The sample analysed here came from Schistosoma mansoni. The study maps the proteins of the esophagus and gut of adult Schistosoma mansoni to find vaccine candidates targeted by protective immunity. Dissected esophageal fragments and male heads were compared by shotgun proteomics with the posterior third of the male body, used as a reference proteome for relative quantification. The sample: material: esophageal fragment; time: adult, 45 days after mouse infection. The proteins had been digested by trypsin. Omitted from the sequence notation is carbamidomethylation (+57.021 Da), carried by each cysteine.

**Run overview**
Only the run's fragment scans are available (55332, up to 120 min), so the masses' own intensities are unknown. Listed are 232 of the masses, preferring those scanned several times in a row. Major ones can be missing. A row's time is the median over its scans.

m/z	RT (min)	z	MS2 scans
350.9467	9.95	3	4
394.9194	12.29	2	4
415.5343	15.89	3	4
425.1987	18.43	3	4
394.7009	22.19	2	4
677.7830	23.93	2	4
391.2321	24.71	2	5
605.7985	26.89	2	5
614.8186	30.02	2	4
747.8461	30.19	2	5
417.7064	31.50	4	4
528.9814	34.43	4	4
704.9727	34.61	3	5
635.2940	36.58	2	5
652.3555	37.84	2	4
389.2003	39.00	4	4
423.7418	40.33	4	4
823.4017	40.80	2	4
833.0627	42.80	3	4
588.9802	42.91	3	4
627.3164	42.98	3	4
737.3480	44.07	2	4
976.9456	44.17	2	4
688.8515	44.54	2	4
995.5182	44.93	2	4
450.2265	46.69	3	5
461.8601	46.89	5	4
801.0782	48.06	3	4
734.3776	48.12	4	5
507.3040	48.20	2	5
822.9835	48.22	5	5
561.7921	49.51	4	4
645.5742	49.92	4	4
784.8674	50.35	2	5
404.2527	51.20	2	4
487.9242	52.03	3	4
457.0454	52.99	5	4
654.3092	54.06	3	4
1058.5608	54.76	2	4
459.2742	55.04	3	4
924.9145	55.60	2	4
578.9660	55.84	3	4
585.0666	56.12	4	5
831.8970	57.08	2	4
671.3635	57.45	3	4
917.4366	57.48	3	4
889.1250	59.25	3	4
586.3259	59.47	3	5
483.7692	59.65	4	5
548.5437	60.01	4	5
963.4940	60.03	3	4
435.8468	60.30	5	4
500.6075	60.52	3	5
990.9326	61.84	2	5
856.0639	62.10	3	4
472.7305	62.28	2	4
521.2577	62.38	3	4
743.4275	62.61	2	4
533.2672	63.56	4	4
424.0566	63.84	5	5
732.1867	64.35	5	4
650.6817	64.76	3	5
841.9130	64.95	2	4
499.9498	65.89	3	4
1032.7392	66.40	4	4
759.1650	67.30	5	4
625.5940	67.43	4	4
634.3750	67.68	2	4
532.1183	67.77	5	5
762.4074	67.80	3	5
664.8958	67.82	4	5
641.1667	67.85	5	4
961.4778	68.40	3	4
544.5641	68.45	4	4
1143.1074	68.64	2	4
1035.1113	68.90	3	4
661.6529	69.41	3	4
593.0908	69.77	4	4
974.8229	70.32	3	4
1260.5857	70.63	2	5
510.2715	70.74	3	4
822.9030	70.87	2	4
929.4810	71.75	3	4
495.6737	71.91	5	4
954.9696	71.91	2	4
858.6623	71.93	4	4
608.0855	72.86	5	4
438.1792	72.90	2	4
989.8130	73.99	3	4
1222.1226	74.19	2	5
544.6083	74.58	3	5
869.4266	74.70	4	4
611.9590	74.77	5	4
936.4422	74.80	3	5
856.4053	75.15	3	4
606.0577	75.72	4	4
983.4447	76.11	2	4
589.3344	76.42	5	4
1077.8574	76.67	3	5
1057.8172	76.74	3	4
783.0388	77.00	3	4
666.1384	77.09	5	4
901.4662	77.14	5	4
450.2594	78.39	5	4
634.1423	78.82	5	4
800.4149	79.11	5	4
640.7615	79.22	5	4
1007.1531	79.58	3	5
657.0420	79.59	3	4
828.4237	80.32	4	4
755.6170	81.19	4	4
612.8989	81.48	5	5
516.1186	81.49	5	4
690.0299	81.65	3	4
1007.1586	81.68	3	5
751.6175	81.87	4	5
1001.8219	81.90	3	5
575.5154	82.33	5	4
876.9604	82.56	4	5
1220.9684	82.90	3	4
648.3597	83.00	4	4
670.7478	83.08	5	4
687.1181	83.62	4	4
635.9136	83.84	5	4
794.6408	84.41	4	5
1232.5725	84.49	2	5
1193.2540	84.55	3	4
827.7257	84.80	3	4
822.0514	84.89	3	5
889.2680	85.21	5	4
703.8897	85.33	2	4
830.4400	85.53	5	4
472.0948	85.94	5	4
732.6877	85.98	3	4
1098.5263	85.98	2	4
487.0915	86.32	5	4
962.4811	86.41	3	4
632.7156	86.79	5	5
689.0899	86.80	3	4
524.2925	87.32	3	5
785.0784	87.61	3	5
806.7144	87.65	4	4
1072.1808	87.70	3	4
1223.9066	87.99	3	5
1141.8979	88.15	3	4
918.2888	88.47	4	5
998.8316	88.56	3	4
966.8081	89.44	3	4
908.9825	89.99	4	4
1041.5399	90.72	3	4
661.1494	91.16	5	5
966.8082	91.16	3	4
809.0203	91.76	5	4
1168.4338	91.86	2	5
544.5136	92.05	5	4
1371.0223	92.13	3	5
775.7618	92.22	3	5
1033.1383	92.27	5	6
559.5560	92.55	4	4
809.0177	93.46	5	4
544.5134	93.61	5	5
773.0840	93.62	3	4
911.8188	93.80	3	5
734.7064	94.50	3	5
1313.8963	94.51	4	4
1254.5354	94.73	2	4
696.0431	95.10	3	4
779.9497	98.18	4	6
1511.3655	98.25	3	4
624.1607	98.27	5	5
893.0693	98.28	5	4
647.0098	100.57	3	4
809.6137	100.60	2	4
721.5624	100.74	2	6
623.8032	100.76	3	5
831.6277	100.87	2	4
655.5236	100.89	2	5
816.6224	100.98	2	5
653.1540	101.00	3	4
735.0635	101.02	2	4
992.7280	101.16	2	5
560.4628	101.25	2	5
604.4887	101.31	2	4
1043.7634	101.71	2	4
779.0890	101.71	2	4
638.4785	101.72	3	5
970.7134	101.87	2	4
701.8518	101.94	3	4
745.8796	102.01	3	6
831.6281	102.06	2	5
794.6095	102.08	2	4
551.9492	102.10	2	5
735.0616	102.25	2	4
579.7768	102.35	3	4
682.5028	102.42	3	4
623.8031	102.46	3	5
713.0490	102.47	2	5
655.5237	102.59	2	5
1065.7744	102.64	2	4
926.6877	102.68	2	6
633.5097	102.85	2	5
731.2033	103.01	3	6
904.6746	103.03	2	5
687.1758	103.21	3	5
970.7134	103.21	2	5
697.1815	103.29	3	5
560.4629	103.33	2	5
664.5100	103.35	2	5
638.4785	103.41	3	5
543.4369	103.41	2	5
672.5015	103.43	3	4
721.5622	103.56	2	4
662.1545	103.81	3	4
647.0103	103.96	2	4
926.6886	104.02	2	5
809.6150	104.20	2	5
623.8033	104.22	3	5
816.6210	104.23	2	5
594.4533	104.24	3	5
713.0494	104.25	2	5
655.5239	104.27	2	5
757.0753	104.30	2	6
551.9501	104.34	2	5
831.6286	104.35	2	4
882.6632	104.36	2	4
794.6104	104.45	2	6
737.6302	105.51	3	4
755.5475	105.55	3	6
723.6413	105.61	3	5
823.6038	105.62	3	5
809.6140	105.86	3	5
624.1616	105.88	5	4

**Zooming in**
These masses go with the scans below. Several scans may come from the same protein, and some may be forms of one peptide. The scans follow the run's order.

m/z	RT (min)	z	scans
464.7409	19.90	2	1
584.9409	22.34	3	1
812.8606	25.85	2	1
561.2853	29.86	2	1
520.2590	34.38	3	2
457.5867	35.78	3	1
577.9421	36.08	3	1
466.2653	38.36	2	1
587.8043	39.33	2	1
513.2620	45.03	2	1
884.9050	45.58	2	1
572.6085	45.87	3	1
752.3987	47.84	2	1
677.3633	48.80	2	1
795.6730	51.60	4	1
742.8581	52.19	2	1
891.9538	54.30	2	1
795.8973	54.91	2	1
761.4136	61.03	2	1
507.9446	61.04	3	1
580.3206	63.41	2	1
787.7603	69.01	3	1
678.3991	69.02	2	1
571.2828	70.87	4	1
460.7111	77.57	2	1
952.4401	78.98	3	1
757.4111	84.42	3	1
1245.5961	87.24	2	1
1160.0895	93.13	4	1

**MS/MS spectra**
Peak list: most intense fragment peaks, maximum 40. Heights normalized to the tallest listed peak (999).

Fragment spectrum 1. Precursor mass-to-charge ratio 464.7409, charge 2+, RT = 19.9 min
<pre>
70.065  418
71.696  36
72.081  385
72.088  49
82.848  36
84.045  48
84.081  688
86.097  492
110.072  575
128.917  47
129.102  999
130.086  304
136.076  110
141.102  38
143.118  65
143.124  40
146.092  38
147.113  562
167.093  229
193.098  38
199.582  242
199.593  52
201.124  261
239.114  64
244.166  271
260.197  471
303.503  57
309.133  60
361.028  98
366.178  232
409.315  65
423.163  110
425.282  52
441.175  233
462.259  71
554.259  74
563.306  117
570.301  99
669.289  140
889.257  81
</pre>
Fragment annotation:
* 147.113 = y1 +K
* 260.197 = y2 +I
* 462.259 = y4 +SD
* 563.306 = y5 +T
* 366.178 = b3 +DIH
* 554.259 = b5 +TS
* 669.289 = b6 +D
* 129.102 = y1-H2O
* 130.086 = y1-NH3
* 201.124 = a2
* 239.114 = internal HT
* 441.175 = internal HTSD
* 84.081 = imm(K-NH3)
* 86.097 = imm(L/I)
* 110.072 = imm(H)
First choice: DIHTSDIK
Certainty: 0.98
From: Dymeclin (A0A3Q0KI24)

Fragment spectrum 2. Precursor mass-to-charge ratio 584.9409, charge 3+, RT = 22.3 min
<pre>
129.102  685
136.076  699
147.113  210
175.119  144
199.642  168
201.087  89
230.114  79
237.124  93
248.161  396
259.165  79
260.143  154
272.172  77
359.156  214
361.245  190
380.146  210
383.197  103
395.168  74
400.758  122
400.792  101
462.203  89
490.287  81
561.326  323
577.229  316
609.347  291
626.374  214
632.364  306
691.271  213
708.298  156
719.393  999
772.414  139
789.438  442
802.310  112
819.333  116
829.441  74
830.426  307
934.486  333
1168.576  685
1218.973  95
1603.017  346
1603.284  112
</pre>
Fragment annotation:
* 147.113 = y1 +K
* 248.161 = y2 +T
* 361.245 = y3 +I
* 490.287 = y4 +E
* 561.326 = y5 +A
* 632.364 = y6 +A
* 719.393 = y7 +S
* 934.486 = y9 +SQ
* 260.143 = b2 +KM
* 462.203 = b4 +SD
* 577.229 = b5 +D
* 691.271 = b6 +N
* 819.333 = b7 +Q
* 129.102 = y1-H2O
* 829.441 = y8-H2O
* 830.426 = y8-NH3
* 802.310 = b7-NH3
* 201.087 = internal AE
* 230.114 = internal SAA
* 359.156 = internal SAAE
First choice: KMSDDNQSQSAAEITK
Certainty: 0.99
From: Dymeclin (A0A3Q0KI24)

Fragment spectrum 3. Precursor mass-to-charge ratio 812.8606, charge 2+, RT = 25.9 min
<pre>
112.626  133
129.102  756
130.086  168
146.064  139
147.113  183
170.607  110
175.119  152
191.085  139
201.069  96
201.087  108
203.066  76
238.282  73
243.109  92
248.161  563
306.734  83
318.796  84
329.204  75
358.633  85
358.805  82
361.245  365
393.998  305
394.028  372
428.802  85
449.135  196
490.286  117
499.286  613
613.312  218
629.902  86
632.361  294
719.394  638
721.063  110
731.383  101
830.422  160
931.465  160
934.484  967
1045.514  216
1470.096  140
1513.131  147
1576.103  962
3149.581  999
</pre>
Against scan 2, this peptide measures about 128.09 Da lighter. Shared peaks include that scan's y1, y2, y3, y4, y6, y7 and y9. Moved by the same mass: that scan's b5 to 449.135 (b4 here).
Fragment annotation:
* 147.113 = y1 +K
* 248.161 = y2 +T
* 361.245 = y3 +I
* 490.286 = y4 +E
* 632.361 = y6 +AA
* 719.394 = y7 +S
* 934.484 = y9 +SQ
* 449.135 = b4
* 129.102 = y1-H2O
* 130.086 = y1-NH3
* 830.422 = y8-NH3
* 1045.514 = y10-NH3
* 201.069 = b2-H2O
* 191.085 = a2
First choice: MSDDNQSQSAAEITK
Certainty: 0.99
From: Dymeclin (A0A3Q0KI24)

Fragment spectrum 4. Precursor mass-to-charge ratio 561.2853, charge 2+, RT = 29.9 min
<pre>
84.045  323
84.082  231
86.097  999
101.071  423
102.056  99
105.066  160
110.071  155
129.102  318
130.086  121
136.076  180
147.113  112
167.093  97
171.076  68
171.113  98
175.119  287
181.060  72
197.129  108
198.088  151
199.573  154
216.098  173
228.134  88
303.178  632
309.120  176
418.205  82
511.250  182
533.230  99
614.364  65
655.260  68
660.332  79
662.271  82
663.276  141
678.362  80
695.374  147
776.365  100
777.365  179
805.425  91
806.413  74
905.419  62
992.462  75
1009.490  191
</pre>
Fragment annotation:
* 175.119 = y1 +R
* 678.362 = y6
* 806.413 = y7 +Q
* 614.364 = y6-CH4SO
* 84.045 = imm(Q-NH3)
* 86.097 = imm(L/I)
* 101.071 = imm(Q)
First choice: LSDQGVM[Oxidation]SIR
Certainty: 0.90
From: Putative wiskott-aldrich syndrome protein (A0A3Q0KIG0)

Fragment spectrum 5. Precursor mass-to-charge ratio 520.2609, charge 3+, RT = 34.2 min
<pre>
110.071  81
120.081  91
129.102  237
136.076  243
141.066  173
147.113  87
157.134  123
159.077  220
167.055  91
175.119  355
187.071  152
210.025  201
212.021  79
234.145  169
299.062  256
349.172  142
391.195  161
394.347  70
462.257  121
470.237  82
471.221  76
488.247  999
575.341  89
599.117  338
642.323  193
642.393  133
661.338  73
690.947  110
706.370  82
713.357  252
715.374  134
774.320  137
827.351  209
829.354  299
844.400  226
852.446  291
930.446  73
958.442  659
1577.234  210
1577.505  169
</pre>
Fragment annotation:
* 175.119 = y1 +R
* 391.195 = y3 +SE
* 488.247 = y4 +P
* 715.374 = y6 +NI
* 642.323 = b6
* 713.357 = b7 +A
* 844.400 = b8 +M
* 958.442 = b9 +N
* 470.237 = y4-H2O
* 471.221 = y4-NH3
* 157.134 = a2
* 930.446 = a9
* 159.077 = internal DA-CO
* 187.071 = internal DA
First choice: AIGREDAMNIPSER
Certainty: 0.99
From: Putative wiskott-aldrich syndrome protein (A0A3Q0KIG0)

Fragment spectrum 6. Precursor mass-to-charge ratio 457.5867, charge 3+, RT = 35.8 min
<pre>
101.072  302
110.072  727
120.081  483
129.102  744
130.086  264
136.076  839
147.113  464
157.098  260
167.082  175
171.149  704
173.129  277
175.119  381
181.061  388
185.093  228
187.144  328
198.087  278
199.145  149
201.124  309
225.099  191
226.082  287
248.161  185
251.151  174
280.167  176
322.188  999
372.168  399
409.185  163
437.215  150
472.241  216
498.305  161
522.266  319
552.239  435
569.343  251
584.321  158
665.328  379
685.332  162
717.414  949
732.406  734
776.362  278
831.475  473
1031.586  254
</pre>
Fragment annotation:
* 147.113 = y1 +K
* 248.161 = y2 +T
* 498.305 = y4 +HL
* 569.343 = y5 +A
* 732.406 = y6 +Y
* 831.475 = y7 +V
* 1031.586 = y9 +SI
* 129.102 = y1-H2O
* 130.086 = y1-NH3
* 225.099 = b2-H2O
* 226.082 = b2-NH3
* 409.185 = b4-H2O
* 522.266 = b5-H2O
* 101.072 = a1
* 322.188 = internal AHL
* 372.168 = internal YAH
* 110.072 = imm(H)
* 136.076 = imm(Y)
First choice: QNPSIVYAHLTK
Certainty: 0.99
From: alpha-L-fucosidase (A0A3Q0KP50)

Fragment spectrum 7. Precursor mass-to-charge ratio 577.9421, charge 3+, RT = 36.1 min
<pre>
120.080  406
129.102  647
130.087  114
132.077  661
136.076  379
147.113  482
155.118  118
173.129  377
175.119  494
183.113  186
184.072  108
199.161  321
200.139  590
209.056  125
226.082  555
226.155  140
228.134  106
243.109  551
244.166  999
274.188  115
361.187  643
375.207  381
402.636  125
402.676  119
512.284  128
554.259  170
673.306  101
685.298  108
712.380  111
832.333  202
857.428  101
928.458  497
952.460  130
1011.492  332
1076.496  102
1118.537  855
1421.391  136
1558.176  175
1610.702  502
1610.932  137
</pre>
Fragment annotation:
* 147.113 = y1 +K
* 244.166 = y2 +P
* 375.207 = y3 +M
* 712.380 = y6 +THV
* 928.458 = y8 +DT
* 243.109 = b2 +NQ
* 129.102 = y1-H2O
* 130.087 = y1-NH3
* 226.155 = y2-H2O
* 1011.492 = y9-CH4SO
* 226.082 = b2-NH3
First choice: NQVDSIM[Oxidation]DTTHVMPK
Certainty: 0.90
From: Dymeclin (A0A3Q0KI24)

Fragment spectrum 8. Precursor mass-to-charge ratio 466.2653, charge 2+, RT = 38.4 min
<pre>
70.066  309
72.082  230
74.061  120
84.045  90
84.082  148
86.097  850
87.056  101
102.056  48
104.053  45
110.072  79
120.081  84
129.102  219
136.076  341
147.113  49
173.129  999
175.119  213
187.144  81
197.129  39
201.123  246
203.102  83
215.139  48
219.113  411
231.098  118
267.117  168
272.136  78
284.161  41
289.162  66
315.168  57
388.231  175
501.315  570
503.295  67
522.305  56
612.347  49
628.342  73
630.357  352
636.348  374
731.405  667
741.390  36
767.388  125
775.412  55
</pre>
Fragment annotation:
* 175.119 = y1 +R
* 289.162 = y2 +N
* 388.231 = y3 +V
* 501.315 = y4 +L
* 630.357 = y5 +E
* 731.405 = y6 +T
* 201.123 = b2 +SL
* 272.136 = y2-NH3
* 612.347 = y5-H2O
* 284.161 = b3-H2O
* 173.129 = a2
* 187.144 = internal LT-CO
* 197.129 = internal LT-H2O
* 203.102 = internal TE-CO
* 215.139 = internal LT
* 231.098 = internal TE
* 72.082 = imm(V)
* 74.061 = imm(T)
* 84.045 = imm(E-H2O)
* 86.097 = imm(L/I)
* 87.056 = imm(N)
* 102.056 = imm(E)
First choice: SLTELVNR
Certainty: 0.99
From: Ctg4a-related (A0A3Q0KGK5)

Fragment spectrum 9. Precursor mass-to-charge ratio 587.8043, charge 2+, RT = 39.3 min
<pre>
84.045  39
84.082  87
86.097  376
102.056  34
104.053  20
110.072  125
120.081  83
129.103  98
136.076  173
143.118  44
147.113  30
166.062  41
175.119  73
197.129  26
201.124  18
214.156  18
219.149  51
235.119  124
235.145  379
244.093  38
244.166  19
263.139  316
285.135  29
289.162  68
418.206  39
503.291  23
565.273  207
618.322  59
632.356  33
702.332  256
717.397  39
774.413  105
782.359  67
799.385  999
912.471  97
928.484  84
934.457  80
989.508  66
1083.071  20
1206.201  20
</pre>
Fragment annotation:
* 175.119 = y1 +R
* 289.162 = y2 +N
* 418.206 = y3 +E
* 565.273 = y4 +F
* 702.332 = y5 +H
* 799.385 = y6 +P
* 912.471 = y7 +I
* 263.139 = b2 +VY
* 782.359 = y6-NH3
* 235.145 = a2
* 235.119 = internal PH
* 244.093 = internal EN
* 285.135 = internal HF
* 84.045 = imm(E-H2O)
* 86.097 = imm(L/I)
* 102.056 = imm(E)
* 110.072 = imm(H)
* 120.081 = imm(F)
* 136.076 = imm(Y)
First choice: VYIPHFENR
Certainty: 0.99
From: Epidermal growth factor receptor kinase substrate eps8-related protein (A0A5K4ED01)

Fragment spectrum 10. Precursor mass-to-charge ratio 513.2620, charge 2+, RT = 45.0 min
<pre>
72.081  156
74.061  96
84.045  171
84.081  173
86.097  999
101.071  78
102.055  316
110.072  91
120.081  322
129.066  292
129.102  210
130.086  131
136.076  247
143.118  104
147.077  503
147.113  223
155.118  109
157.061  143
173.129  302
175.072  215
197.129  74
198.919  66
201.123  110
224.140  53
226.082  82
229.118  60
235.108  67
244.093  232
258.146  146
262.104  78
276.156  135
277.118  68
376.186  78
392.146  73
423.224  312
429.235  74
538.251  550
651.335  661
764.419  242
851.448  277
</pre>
Fragment annotation:
* 147.113 = y1 +K
* 276.156 = y2 +E
* 423.224 = y3 +F
* 538.251 = y4 +D
* 651.335 = y5 +I
* 764.419 = y6 +L
* 851.448 = y7 +S
* 175.072 = b2 +SS
* 262.104 = b3 +S
* 129.102 = y1-H2O
* 130.086 = y1-NH3
* 258.146 = y2-H2O
* 157.061 = b2-H2O
* 244.093 = b3-H2O
* 147.077 = a2
* 173.129 = internal SL-CO
* 201.123 = internal SL
* 229.118 = internal ID
* 277.118 = internal FE
* 376.186 = internal IDF
* 392.146 = internal DFE
* 429.235 = internal SLID
* 84.045 = imm(E-H2O)
* 84.081 = imm(K-NH3)
* 86.097 = imm(L/I)
* 102.055 = imm(E)
* 120.081 = imm(F)
First choice: SSSLIDFEK
Certainty: 0.99
From: Dymeclin (A0A3Q0KI24)

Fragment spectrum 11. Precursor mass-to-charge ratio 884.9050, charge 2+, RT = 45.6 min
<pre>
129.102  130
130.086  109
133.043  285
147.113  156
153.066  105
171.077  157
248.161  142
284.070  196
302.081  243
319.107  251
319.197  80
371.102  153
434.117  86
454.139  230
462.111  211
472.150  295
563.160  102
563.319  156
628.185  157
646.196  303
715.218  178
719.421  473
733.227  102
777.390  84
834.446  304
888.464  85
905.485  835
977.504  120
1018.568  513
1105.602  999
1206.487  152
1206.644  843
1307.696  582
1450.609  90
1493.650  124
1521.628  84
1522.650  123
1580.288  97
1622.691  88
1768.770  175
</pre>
Fragment annotation:
* 147.113 = y1 +K
* 248.161 = y2 +T
* 1493.650 = y14
* 1521.628 = b14
* 1622.691 = b15 +T
* 129.102 = y1-H2O
* 130.086 = y1-NH3
First choice: KM[Oxidation]SDDNQSQSAAEITK
Certainty: 0.60
Could also be: none of these [0.40]
From: Dymeclin (A0A3Q0KI24), if the peptide is right

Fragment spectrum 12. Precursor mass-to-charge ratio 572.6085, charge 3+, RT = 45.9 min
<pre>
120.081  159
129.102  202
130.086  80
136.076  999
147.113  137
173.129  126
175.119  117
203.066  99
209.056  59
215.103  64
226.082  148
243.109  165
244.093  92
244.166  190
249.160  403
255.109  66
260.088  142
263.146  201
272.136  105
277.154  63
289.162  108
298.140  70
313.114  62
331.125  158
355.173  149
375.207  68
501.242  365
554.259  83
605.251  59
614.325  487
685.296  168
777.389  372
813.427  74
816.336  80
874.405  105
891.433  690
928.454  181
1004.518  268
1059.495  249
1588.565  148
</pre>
Against scan 7, the neutral mass is about 16.00 Da lighter. Shared peaks include that scan's b2, y1, y2, y3 and y8.
Fragment annotation:
* 147.113 = y1 +K
* 244.166 = y2 +P
* 375.207 = y3 +M
* 813.427 = y7
* 928.454 = y8 +D
* 1059.495 = y9 +M
* 243.109 = b2 +NQ
* 129.102 = y1-H2O
* 130.086 = y1-NH3
* 226.082 = b2-NH3
First choice: NQVDSIMDTTHVMPK
Certainty: 0.99
From: Dymeclin (A0A3Q0KI24)

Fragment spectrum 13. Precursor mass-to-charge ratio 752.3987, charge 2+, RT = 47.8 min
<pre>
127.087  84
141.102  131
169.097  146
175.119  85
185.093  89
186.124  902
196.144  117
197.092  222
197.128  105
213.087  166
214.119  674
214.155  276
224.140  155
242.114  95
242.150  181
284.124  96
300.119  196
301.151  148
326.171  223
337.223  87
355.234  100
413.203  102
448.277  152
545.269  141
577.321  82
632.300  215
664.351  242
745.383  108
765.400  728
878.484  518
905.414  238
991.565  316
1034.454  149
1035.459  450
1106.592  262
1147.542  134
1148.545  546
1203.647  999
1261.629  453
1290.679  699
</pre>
Fragment annotation:
* 448.277 = y4
* 577.321 = y5 +E
* 664.351 = y6 +S
* 765.400 = y7 +T
* 878.484 = y8 +L
* 991.565 = y9 +L
* 1106.592 = y10 +D
* 1203.647 = y11 +P
* 1290.679 = y12 +S
* 214.119 = b2 +NV
* 301.151 = b3 +S
* 197.092 = b2-NH3
* 284.124 = b3-NH3
* 186.124 = a2
* 185.093 = internal SP
* 213.087 = internal PD
* 300.119 = internal SPD
* 326.171 = internal PDL
* 413.203 = internal SPDL
First choice: NVSPDLLTSESTIK
Certainty: 0.99
From: Dymeclin (A0A3Q0KI24)

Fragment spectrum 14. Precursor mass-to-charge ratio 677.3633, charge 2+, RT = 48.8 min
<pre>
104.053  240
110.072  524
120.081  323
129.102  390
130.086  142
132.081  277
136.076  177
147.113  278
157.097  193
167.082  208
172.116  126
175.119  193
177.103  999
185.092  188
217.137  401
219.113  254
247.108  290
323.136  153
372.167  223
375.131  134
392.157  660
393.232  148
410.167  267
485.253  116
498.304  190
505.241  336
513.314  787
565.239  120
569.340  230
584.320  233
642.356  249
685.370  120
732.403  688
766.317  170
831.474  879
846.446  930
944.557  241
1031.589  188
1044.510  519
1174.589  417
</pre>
Against scan 6, the neutral mass is about 17.03 Da lighter. The peaks in common include scan 6's y1, y4, y5, y6, y7 and y9.
Fragment annotation:
* 147.113 = y1 +K
* 498.304 = y4 +HLT
* 569.340 = y5 +A
* 732.403 = y6 +Y
* 831.474 = y7 +V
* 944.557 = y8 +I
* 1031.589 = y9 +S
* 323.136 = b3 +[Gln->pyro-Glu]-QNP
* 410.167 = b4 +S
* 129.102 = y1-H2O
* 130.086 = y1-NH3
* 392.157 = b4-H2O
* 505.241 = b5-H2O
* 372.167 = internal YAH
* 485.253 = internal YAHL
* 110.072 = imm(H)
* 136.076 = imm(Y)
First choice: [Gln->pyro-Glu]-QNPSIVYAHLTK
Certainty: 0.98
From: alpha-L-fucosidase (A0A3Q0KP50)

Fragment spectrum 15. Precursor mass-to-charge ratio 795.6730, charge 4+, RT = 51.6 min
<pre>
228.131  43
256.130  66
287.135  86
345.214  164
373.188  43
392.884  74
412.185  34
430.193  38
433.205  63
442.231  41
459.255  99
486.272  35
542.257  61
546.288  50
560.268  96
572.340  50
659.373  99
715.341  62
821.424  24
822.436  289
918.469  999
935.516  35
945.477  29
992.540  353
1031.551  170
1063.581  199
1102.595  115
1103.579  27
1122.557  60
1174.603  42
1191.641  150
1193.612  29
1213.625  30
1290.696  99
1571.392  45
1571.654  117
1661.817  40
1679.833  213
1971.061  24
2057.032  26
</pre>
Fragment annotation:
* 345.214 = y3 +PTK
* 459.255 = y4 +N
* 572.340 = y5 +L
* 659.373 = y6 +S
* 822.436 = y7 +Y
* 935.516 = y8 +I
* 992.540 = y9 +G
* 1063.581 = y10 +A
* 1191.641 = y11 +Q
* 1290.696 = y12 +V
* 430.193 = b5
* 1679.833 = b17
* 442.231 = y4-NH3
* 1174.603 = y11-NH3
* 412.185 = b5-H2O
* 1661.817 = b17-H2O
First choice: GAATEKPSSNLHTIGSQPIVQAGIYSLNPTK
Certainty: 0.90
From: Putative wiskott-aldrich syndrome protein (A0A3Q0KIG0)

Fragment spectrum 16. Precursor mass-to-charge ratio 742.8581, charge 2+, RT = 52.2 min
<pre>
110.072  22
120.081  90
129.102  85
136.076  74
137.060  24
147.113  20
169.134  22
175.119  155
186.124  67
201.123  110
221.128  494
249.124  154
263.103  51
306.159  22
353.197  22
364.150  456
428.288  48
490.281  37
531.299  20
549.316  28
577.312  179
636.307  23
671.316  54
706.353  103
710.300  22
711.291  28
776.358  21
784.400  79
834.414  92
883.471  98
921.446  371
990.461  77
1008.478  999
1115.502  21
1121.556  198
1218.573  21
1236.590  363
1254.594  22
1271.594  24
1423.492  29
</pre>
Fragment annotation:
* 175.119 = y1 +R
* 306.159 = y2 +M
* 490.281 = y4 +AI
* 577.312 = y5 +S
* 706.353 = y6 +E
* 834.414 = y7 +Q
* 921.446 = y8 +S
* 1008.478 = y9 +S
* 1121.556 = y10 +I
* 1236.590 = y11 +D
* 249.124 = b2 +TF
* 364.150 = b3 +D
* 990.461 = y9-H2O
* 1218.573 = y11-H2O
* 221.128 = a2
* 201.123 = internal IS
* 263.103 = internal FD
* 120.081 = imm(F)
First choice: TFDISSQESAIMR
Certainty: 0.99
From: Putative wiskott-aldrich syndrome protein (A0A3Q0KIG0)

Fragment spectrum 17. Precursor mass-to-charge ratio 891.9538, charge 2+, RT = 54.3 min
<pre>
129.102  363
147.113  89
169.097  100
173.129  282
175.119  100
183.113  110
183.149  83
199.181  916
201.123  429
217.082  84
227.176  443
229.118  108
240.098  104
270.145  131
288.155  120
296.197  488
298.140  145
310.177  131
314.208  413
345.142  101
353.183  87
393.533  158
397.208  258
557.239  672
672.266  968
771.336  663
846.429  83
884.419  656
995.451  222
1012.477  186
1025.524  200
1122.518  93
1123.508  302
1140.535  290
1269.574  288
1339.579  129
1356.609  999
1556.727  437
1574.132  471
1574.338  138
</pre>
Fragment annotation:
* 147.113 = y1 +K
* 310.177 = y2 +Y
* 397.208 = y3 +S
* 557.239 = y4 +C
* 672.266 = y5 +D
* 771.336 = y6 +V
* 884.419 = y7 +L
* 1012.477 = y8 +Q
* 1140.535 = y9 +Q
* 1269.574 = y10 +E
* 1356.609 = y11 +S
* 1556.727 = y13 +SL
* 227.176 = b2 +LI
* 314.208 = b3 +S
* 129.102 = y1-H2O
* 995.451 = y8-NH3
* 1122.518 = y9-H2O
* 1123.508 = y9-NH3
* 1339.579 = y11-NH3
* 296.197 = b3-H2O
* 199.181 = a2
* 173.129 = internal IS-CO
* 183.113 = internal IS-H2O
* 201.123 = internal IS
* 217.082 = internal SE
* 270.145 = internal SLS-H2O
* 288.155 = internal SLS
* 345.142 = internal SEQ
First choice: LISLSEQQLVDCSYK
Certainty: 0.99
From: Cathepsin L (A0A5K4FCS2)

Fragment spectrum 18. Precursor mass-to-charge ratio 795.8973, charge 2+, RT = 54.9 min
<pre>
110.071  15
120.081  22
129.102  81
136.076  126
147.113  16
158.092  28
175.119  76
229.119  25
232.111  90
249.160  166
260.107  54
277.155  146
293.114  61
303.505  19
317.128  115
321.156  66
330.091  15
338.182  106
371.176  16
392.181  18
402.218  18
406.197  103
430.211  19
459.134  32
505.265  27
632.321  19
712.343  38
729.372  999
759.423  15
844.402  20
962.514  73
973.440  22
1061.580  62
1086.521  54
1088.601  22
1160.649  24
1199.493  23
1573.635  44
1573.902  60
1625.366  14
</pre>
Fragment annotation:
* 175.119 = y1 +R
* 632.321 = y5
* 729.372 = y6 +P
* 844.402 = y7 +D
* 973.440 = y8 +E
* 1086.521 = y9 +L
* 277.155 = b2 +LY
* 406.197 = b3 +E
* 505.265 = b4 +V
* 158.092 = y1-NH3
* 712.343 = y6-NH3
* 249.160 = a2
* 229.119 = internal EV
* 293.114 = internal YE
* 371.176 = internal PIC
* 392.181 = internal YEV
* 136.076 = imm(Y)
First choice: LYEVLEDPPICSR
Certainty: 0.99
From: Ctg4a-related (A0A3Q0KGK5)

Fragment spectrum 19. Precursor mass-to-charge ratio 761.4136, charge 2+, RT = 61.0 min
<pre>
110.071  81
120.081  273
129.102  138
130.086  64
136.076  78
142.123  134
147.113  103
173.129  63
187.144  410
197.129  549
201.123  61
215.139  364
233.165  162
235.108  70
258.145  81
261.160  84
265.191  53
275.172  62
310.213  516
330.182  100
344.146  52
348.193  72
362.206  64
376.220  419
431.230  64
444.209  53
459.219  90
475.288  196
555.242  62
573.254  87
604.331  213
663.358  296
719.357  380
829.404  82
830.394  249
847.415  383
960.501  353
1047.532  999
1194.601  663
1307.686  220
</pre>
Fragment annotation:
* 147.113 = y1 +K
* 275.172 = y2 +Q
* 376.220 = y3 +T
* 604.331 = y5 +EV
* 719.357 = y6 +D
* 847.415 = y7 +Q
* 960.501 = y8 +L
* 1194.601 = y10 +FS
* 1307.686 = y11 +L
* 215.139 = b2 +IT
* 475.288 = b4 +LF
* 1047.532 = b9
* 129.102 = y1-H2O
* 130.086 = y1-NH3
* 258.145 = y2-NH3
* 829.404 = y7-H2O
* 830.394 = y7-NH3
* 197.129 = b2-H2O
* 310.213 = b3-H2O
* 187.144 = a2
* 173.129 = internal SL-CO
* 201.123 = internal SL
* 233.165 = internal LF-CO
* 235.108 = internal FS
* 261.160 = internal LF
* 330.182 = internal LFS-H2O
* 344.146 = internal DEV
* 348.193 = internal LFS
* 362.206 = internal TLF
* 444.209 = internal SLQD
* 120.081 = imm(F)
First choice: ITLFSLQDEVTQK
Certainty: 0.99
From: Dymeclin (A0A3Q0KI24)

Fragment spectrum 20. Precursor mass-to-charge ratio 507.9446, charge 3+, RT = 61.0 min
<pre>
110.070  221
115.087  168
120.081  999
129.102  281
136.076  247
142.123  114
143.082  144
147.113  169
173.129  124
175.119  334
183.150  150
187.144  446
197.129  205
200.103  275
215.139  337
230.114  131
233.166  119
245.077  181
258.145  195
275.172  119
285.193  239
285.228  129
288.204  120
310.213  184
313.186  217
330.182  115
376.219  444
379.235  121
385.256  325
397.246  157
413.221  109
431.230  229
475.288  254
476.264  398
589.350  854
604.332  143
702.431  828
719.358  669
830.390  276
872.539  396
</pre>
The same neutral mass as scan 19, at another charge and at about the same time. The peaks in common include scan 19's b2, b4, y1, y2, y3, y5 and y6.
Fragment annotation:
* 147.113 = y1 +K
* 275.172 = y2 +Q
* 376.219 = y3 +T
* 604.332 = y5 +EV
* 719.358 = y6 +D
* 215.139 = b2 +IT
* 475.288 = b4 +LF
* 129.102 = y1-H2O
* 258.145 = y2-NH3
* 830.390 = y7-NH3
* 197.129 = b2-H2O
* 310.213 = b3-H2O
* 187.144 = a2
* 120.081 = imm(F)
First choice: ITLFSLQDEVTQK
Certainty: 0.99
From: Dymeclin (A0A3Q0KI24)

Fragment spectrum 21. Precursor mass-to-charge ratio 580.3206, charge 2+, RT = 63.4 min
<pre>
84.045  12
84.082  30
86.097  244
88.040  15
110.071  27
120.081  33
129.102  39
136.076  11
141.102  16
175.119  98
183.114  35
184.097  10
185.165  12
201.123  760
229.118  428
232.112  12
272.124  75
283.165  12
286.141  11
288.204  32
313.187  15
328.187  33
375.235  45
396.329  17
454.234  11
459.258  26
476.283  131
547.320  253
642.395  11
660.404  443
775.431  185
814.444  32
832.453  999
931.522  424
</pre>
Fragment annotation:
* 175.119 = y1 +R
* 288.204 = y2 +I
* 375.235 = y3 +S
* 476.283 = y4 +T
* 547.320 = y5 +A
* 660.404 = y6 +L
* 775.431 = y7 +D
* 832.453 = y8 +G
* 931.522 = y9 +V
* 229.118 = b2 +DL
* 328.187 = b3 +V
* 459.258 = y4-NH3
* 642.395 = y6-H2O
* 814.444 = y8-H2O
* 88.040 = a1
* 201.123 = a2
* 272.124 = internal VGD
* 286.141 = internal GDL
* 86.097 = imm(L/I)
First choice: DLVGDLATSIR
Certainty: 0.99
From: alpha-L-fucosidase (A0A3Q0KP50)

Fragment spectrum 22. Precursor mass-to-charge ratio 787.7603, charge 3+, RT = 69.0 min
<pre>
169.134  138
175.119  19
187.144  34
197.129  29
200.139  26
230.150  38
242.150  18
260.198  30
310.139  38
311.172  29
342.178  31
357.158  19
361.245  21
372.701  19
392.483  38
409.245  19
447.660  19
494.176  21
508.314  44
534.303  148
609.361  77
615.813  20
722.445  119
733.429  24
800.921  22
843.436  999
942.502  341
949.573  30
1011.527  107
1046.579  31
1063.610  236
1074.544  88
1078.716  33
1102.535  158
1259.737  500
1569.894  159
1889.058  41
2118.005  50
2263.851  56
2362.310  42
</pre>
Fragment annotation:
* 260.198 = y2 +IK
* 361.245 = y3 +T
* 508.314 = y4 +F
* 609.361 = y5 +T
* 722.445 = y6 +L
* 949.573 = y8 +NL
* 1063.610 = y9 +N
* 1259.737 = y11 +PV
* 534.303 = b4
* 843.436 = b7 +PPD
* 942.502 = b8 +V
* 1102.535 = b9 +C
* 1046.579 = y9-NH3
* 1074.544 = a9
* 169.134 = internal PV-CO
* 197.129 = internal PV
* 310.139 = internal PPD
* 311.172 = internal PVN
* 342.178 = internal NNL
* 357.158 = internal VCP
* 409.245 = internal ITPP
First choice: YRITPPDVCPVNNLLTFTIK
Certainty: 0.99
From: Epidermal growth factor receptor kinase substrate eps8-related protein (A0A5K4ED01)

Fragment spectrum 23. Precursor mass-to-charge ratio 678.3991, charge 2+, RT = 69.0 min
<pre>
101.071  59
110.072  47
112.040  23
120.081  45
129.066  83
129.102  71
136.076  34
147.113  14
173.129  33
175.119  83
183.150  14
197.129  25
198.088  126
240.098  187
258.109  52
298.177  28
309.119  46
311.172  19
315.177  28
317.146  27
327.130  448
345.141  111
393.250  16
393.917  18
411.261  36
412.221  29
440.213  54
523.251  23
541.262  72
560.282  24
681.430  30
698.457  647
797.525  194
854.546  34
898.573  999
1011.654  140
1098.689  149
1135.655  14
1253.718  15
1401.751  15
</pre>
Fragment annotation:
* 175.119 = y1 +R
* 698.457 = y6
* 797.525 = y7 +V
* 898.573 = y8 +T
* 1011.654 = y9 +I
* 1098.689 = y10 +S
* 258.109 = b2 +[Acetyl]-SQ
* 345.141 = b3 +S
* 681.430 = y6-NH3
* 240.098 = b2-H2O
* 327.130 = b3-H2O
* 440.213 = b4-H2O
* 541.262 = b5-H2O
* 317.146 = a3
* 197.129 = internal VP
* 298.177 = internal TVP
* 411.261 = internal ITVP
* 101.071 = imm(Q)
First choice: [Acetyl]-SQSITVPVTLIR
Certainty: 0.99
From: UPF0538 protein C2orf76 homolog (G4VH08)

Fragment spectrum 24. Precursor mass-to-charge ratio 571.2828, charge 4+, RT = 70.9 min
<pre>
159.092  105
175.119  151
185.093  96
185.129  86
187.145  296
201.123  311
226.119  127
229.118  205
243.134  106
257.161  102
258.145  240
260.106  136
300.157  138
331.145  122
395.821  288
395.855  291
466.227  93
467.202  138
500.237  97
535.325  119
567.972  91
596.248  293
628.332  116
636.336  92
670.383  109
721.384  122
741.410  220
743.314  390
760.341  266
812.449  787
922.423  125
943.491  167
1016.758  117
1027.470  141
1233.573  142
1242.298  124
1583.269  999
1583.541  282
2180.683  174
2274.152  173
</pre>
Fragment annotation:
* 535.325 = y4
* 721.384 = y6 +AD
* 760.341 = b6
* 257.161 = y2-H2O
* 258.145 = y2-NH3
* 466.227 = b4-H2O
* 467.202 = b4-NH3
* 596.248 = b5-NH3
* 743.314 = b6-NH3
* 922.423 = b15-NH3^2
* 300.157 = internal ADL
* 159.092 = imm(W)
First choice: QFHAEFFQPDKWADLFQK
Certainty: 0.60
Could also be: none of these [0.40]
From: alpha-L-fucosidase (A0A3Q0KP50), if the peptide is right

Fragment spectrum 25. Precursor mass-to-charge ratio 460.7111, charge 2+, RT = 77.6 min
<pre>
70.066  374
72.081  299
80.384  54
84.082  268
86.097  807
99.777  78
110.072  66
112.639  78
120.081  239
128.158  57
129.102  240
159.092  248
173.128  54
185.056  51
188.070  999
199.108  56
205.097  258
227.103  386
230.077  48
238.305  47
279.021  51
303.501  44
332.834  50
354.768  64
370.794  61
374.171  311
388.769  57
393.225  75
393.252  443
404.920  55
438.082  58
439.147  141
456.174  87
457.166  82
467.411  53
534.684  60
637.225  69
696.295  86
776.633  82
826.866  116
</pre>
Fragment annotation:
* 205.097 = y1 +W
* 230.077 = b2 +DN
* 456.174 = b4 +PE
* 439.147 = b4-NH3
* 374.171 = internal PEF
* 70.066 = imm(P)
* 86.097 = imm(L/I)
* 120.081 = imm(F)
* 159.092 = imm(W)
First choice: DNPEFLW
Certainty: 0.90
From: UPF0538 protein C2orf76 homolog (G4VH08)

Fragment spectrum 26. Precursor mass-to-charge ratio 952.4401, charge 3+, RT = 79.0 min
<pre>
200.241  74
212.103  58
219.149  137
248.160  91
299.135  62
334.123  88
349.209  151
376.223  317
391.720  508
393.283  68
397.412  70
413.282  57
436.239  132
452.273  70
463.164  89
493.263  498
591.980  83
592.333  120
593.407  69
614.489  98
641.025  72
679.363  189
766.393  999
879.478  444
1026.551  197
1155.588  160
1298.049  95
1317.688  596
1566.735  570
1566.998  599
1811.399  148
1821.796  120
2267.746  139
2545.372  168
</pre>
Fragment annotation:
* 248.160 = y2 +TK
* 349.209 = y3 +T
* 436.239 = y4 +S
* 493.263 = y5 +G
* 592.333 = y6 +V
* 679.363 = y7 +S
* 766.393 = y8 +S
* 879.478 = y9 +L
* 1026.551 = y10 +F
* 1155.588 = y11 +E
* 219.149 = a2
* 212.103 = internal PN
* 299.135 = internal SPN
* 334.123 = internal WM[Oxidation]
* 463.164 = internal WM[Oxidation]E
First choice: FVGTDGISPNSEYWM[Oxidation]EFLSSVGSTTK
Certainty: 0.90
From: Dymeclin (A0A3Q0KI24)

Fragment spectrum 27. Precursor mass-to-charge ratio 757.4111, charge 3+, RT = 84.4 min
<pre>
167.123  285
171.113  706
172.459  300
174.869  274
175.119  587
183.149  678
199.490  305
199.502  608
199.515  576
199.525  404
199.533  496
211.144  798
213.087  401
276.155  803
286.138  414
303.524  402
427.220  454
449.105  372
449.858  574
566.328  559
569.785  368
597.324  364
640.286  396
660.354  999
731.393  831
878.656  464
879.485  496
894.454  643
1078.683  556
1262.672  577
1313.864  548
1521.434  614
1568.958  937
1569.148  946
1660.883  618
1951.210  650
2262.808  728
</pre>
Fragment annotation:
* 276.155 = y2 +EK
* 660.354 = y6
* 731.393 = y7 +A
* 894.454 = y8 +Y
* 171.113 = b2 +AV
* 286.138 = b3 +D
* 597.324 = b6 +PLT
* 427.220 = internal DPLT
* 566.328 = internal PLLNQ
First choice: AVDPLTPLLNQLTYAGLVDEK
Certainty: 0.90
From: Vacuolar protein sorting-associated protein 33A (A0A5K4FAI0)

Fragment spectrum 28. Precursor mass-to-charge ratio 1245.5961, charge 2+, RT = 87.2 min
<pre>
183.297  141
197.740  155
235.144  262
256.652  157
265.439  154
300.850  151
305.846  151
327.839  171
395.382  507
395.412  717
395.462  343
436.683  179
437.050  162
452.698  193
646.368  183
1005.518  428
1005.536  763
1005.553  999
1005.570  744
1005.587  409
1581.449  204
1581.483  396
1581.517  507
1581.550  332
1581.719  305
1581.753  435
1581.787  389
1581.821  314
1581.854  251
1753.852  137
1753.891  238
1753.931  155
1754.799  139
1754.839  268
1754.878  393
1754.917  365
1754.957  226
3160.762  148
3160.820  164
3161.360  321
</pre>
Fragment annotation:
* 646.368 = y5
* 1005.553 = y8 +PYV
* 1753.891 = y14
* 235.144 = a2
First choice: YVEEESPDEFFIPYVWSVVR
Certainty: 0.60
Could also be: none of these [0.40]
From: Dymeclin (A0A3Q0KI24), if the peptide is right

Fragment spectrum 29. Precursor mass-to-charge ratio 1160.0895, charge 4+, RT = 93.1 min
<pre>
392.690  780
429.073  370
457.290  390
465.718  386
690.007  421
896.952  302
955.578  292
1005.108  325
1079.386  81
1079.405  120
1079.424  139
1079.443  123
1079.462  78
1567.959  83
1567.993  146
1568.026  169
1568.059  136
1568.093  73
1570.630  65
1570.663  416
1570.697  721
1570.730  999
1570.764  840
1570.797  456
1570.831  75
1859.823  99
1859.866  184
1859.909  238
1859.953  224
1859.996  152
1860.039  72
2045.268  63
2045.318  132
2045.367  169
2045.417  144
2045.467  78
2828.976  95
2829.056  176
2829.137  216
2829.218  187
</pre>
Fragment annotation: no ion series assigned
First choice: not identified

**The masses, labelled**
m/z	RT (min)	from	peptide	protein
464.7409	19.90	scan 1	DIHTSDIK	Dymeclin (A0A3Q0KI24)
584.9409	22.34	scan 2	KMSDDNQSQSAAEITK	Dymeclin (A0A3Q0KI24)
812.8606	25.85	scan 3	MSDDNQSQSAAEITK	Dymeclin (A0A3Q0KI24)
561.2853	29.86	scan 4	LSDQGVM[Oxidation]SIR	Putative wiskott-aldrich syndrome protein (A0A3Q0KIG0)
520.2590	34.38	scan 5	AIGREDAMNIPSER	Putative wiskott-aldrich syndrome protein (A0A3Q0KIG0)
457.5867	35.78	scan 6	QNPSIVYAHLTK	alpha-L-fucosidase (A0A3Q0KP50)
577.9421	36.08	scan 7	NQVDSIM[Oxidation]DTTHVMPK	Dymeclin (A0A3Q0KI24)
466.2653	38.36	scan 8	SLTELVNR	Ctg4a-related (A0A3Q0KGK5)
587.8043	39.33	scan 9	VYIPHFENR	Epidermal growth factor receptor kinase substrate eps8-related protein (A0A5K4ED01)
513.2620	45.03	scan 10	SSSLIDFEK	Dymeclin (A0A3Q0KI24)
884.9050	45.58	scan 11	KM[Oxidation]SDDNQSQSAAEITK (uncertain)	Dymeclin (A0A3Q0KI24), if the peptide is right
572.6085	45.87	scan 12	NQVDSIMDTTHVMPK	Dymeclin (A0A3Q0KI24)
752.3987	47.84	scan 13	NVSPDLLTSESTIK	Dymeclin (A0A3Q0KI24)
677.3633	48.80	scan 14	[Gln->pyro-Glu]-QNPSIVYAHLTK	alpha-L-fucosidase (A0A3Q0KP50)
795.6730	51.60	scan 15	GAATEKPSSNLHTIGSQPIVQAGIYSLNPTK	Putative wiskott-aldrich syndrome protein (A0A3Q0KIG0)
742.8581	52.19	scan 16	TFDISSQESAIMR	Putative wiskott-aldrich syndrome protein (A0A3Q0KIG0)
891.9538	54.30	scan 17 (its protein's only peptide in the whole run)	LISLSEQQLVDCSYK	Cathepsin L (A0A5K4FCS2) (rests on one peptide)
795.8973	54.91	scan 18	LYEVLEDPPICSR	Ctg4a-related (A0A3Q0KGK5)
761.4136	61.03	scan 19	ITLFSLQDEVTQK	Dymeclin (A0A3Q0KI24)
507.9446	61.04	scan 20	ITLFSLQDEVTQK	Dymeclin (A0A3Q0KI24)
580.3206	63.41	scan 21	DLVGDLATSIR	alpha-L-fucosidase (A0A3Q0KP50)
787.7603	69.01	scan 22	YRITPPDVCPVNNLLTFTIK	Epidermal growth factor receptor kinase substrate eps8-related protein (A0A5K4ED01)
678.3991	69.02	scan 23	[Acetyl]-SQSITVPVTLIR	UPF0538 protein C2orf76 homolog (G4VH08)
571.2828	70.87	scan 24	QFHAEFFQPDKWADLFQK (uncertain)	alpha-L-fucosidase (A0A3Q0KP50), if the peptide is right
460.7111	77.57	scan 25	DNPEFLW	UPF0538 protein C2orf76 homolog (G4VH08)
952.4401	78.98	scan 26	FVGTDGISPNSEYWM[Oxidation]EFLSSVGSTTK	Dymeclin (A0A3Q0KI24)
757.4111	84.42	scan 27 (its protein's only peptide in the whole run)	AVDPLTPLLNQLTYAGLVDEK	Vacuolar protein sorting-associated protein 33A (A0A5K4FAI0) (rests on one peptide)
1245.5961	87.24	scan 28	YVEEESPDEFFIPYVWSVVR (uncertain)	Dymeclin (A0A3Q0KI24), if the peptide is right
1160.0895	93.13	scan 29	unknown	-

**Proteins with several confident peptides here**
- Scans 1, 2, 3, 7, 10, 12, 13, 19, 20 and 26: 8 peptides of Dymeclin (A0A3Q0KI24). These scans cover residues 20-54, 282-295, 346-373, 483-490 and 575-590 of its 787 residues. Scans 11 and 28 may belong here too.
- Scans 4, 5, 15 and 16: 4 peptides of Putative wiskott-aldrich syndrome protein (A0A3Q0KIG0). These scans cover residues 135-175, 223-235 and 240-253 of its 485 residues.
- Scans 6, 14 and 21: 2 peptides of alpha-L-fucosidase (A0A3Q0KP50). These scans cover residues 162-172 and 418-429 of its 527 residues. Scan 24 may belong here too.
- Scans 8 and 18: 2 peptides of Ctg4a-related (A0A3Q0KGK5). These scans cover residues 49-61 and 87-94 of its 182 residues.
- Scans 9 and 22: 2 peptides of Epidermal growth factor receptor kinase substrate eps8-related protein (A0A5K4ED01). These scans cover residues 89-108 and 375-383 of its 490 residues.
- Scans 23 and 25: 2 peptides of UPF0538 protein C2orf76 homolog (G4VH08). These scans cover residues 2-13 and 118-124 of its 124 residues.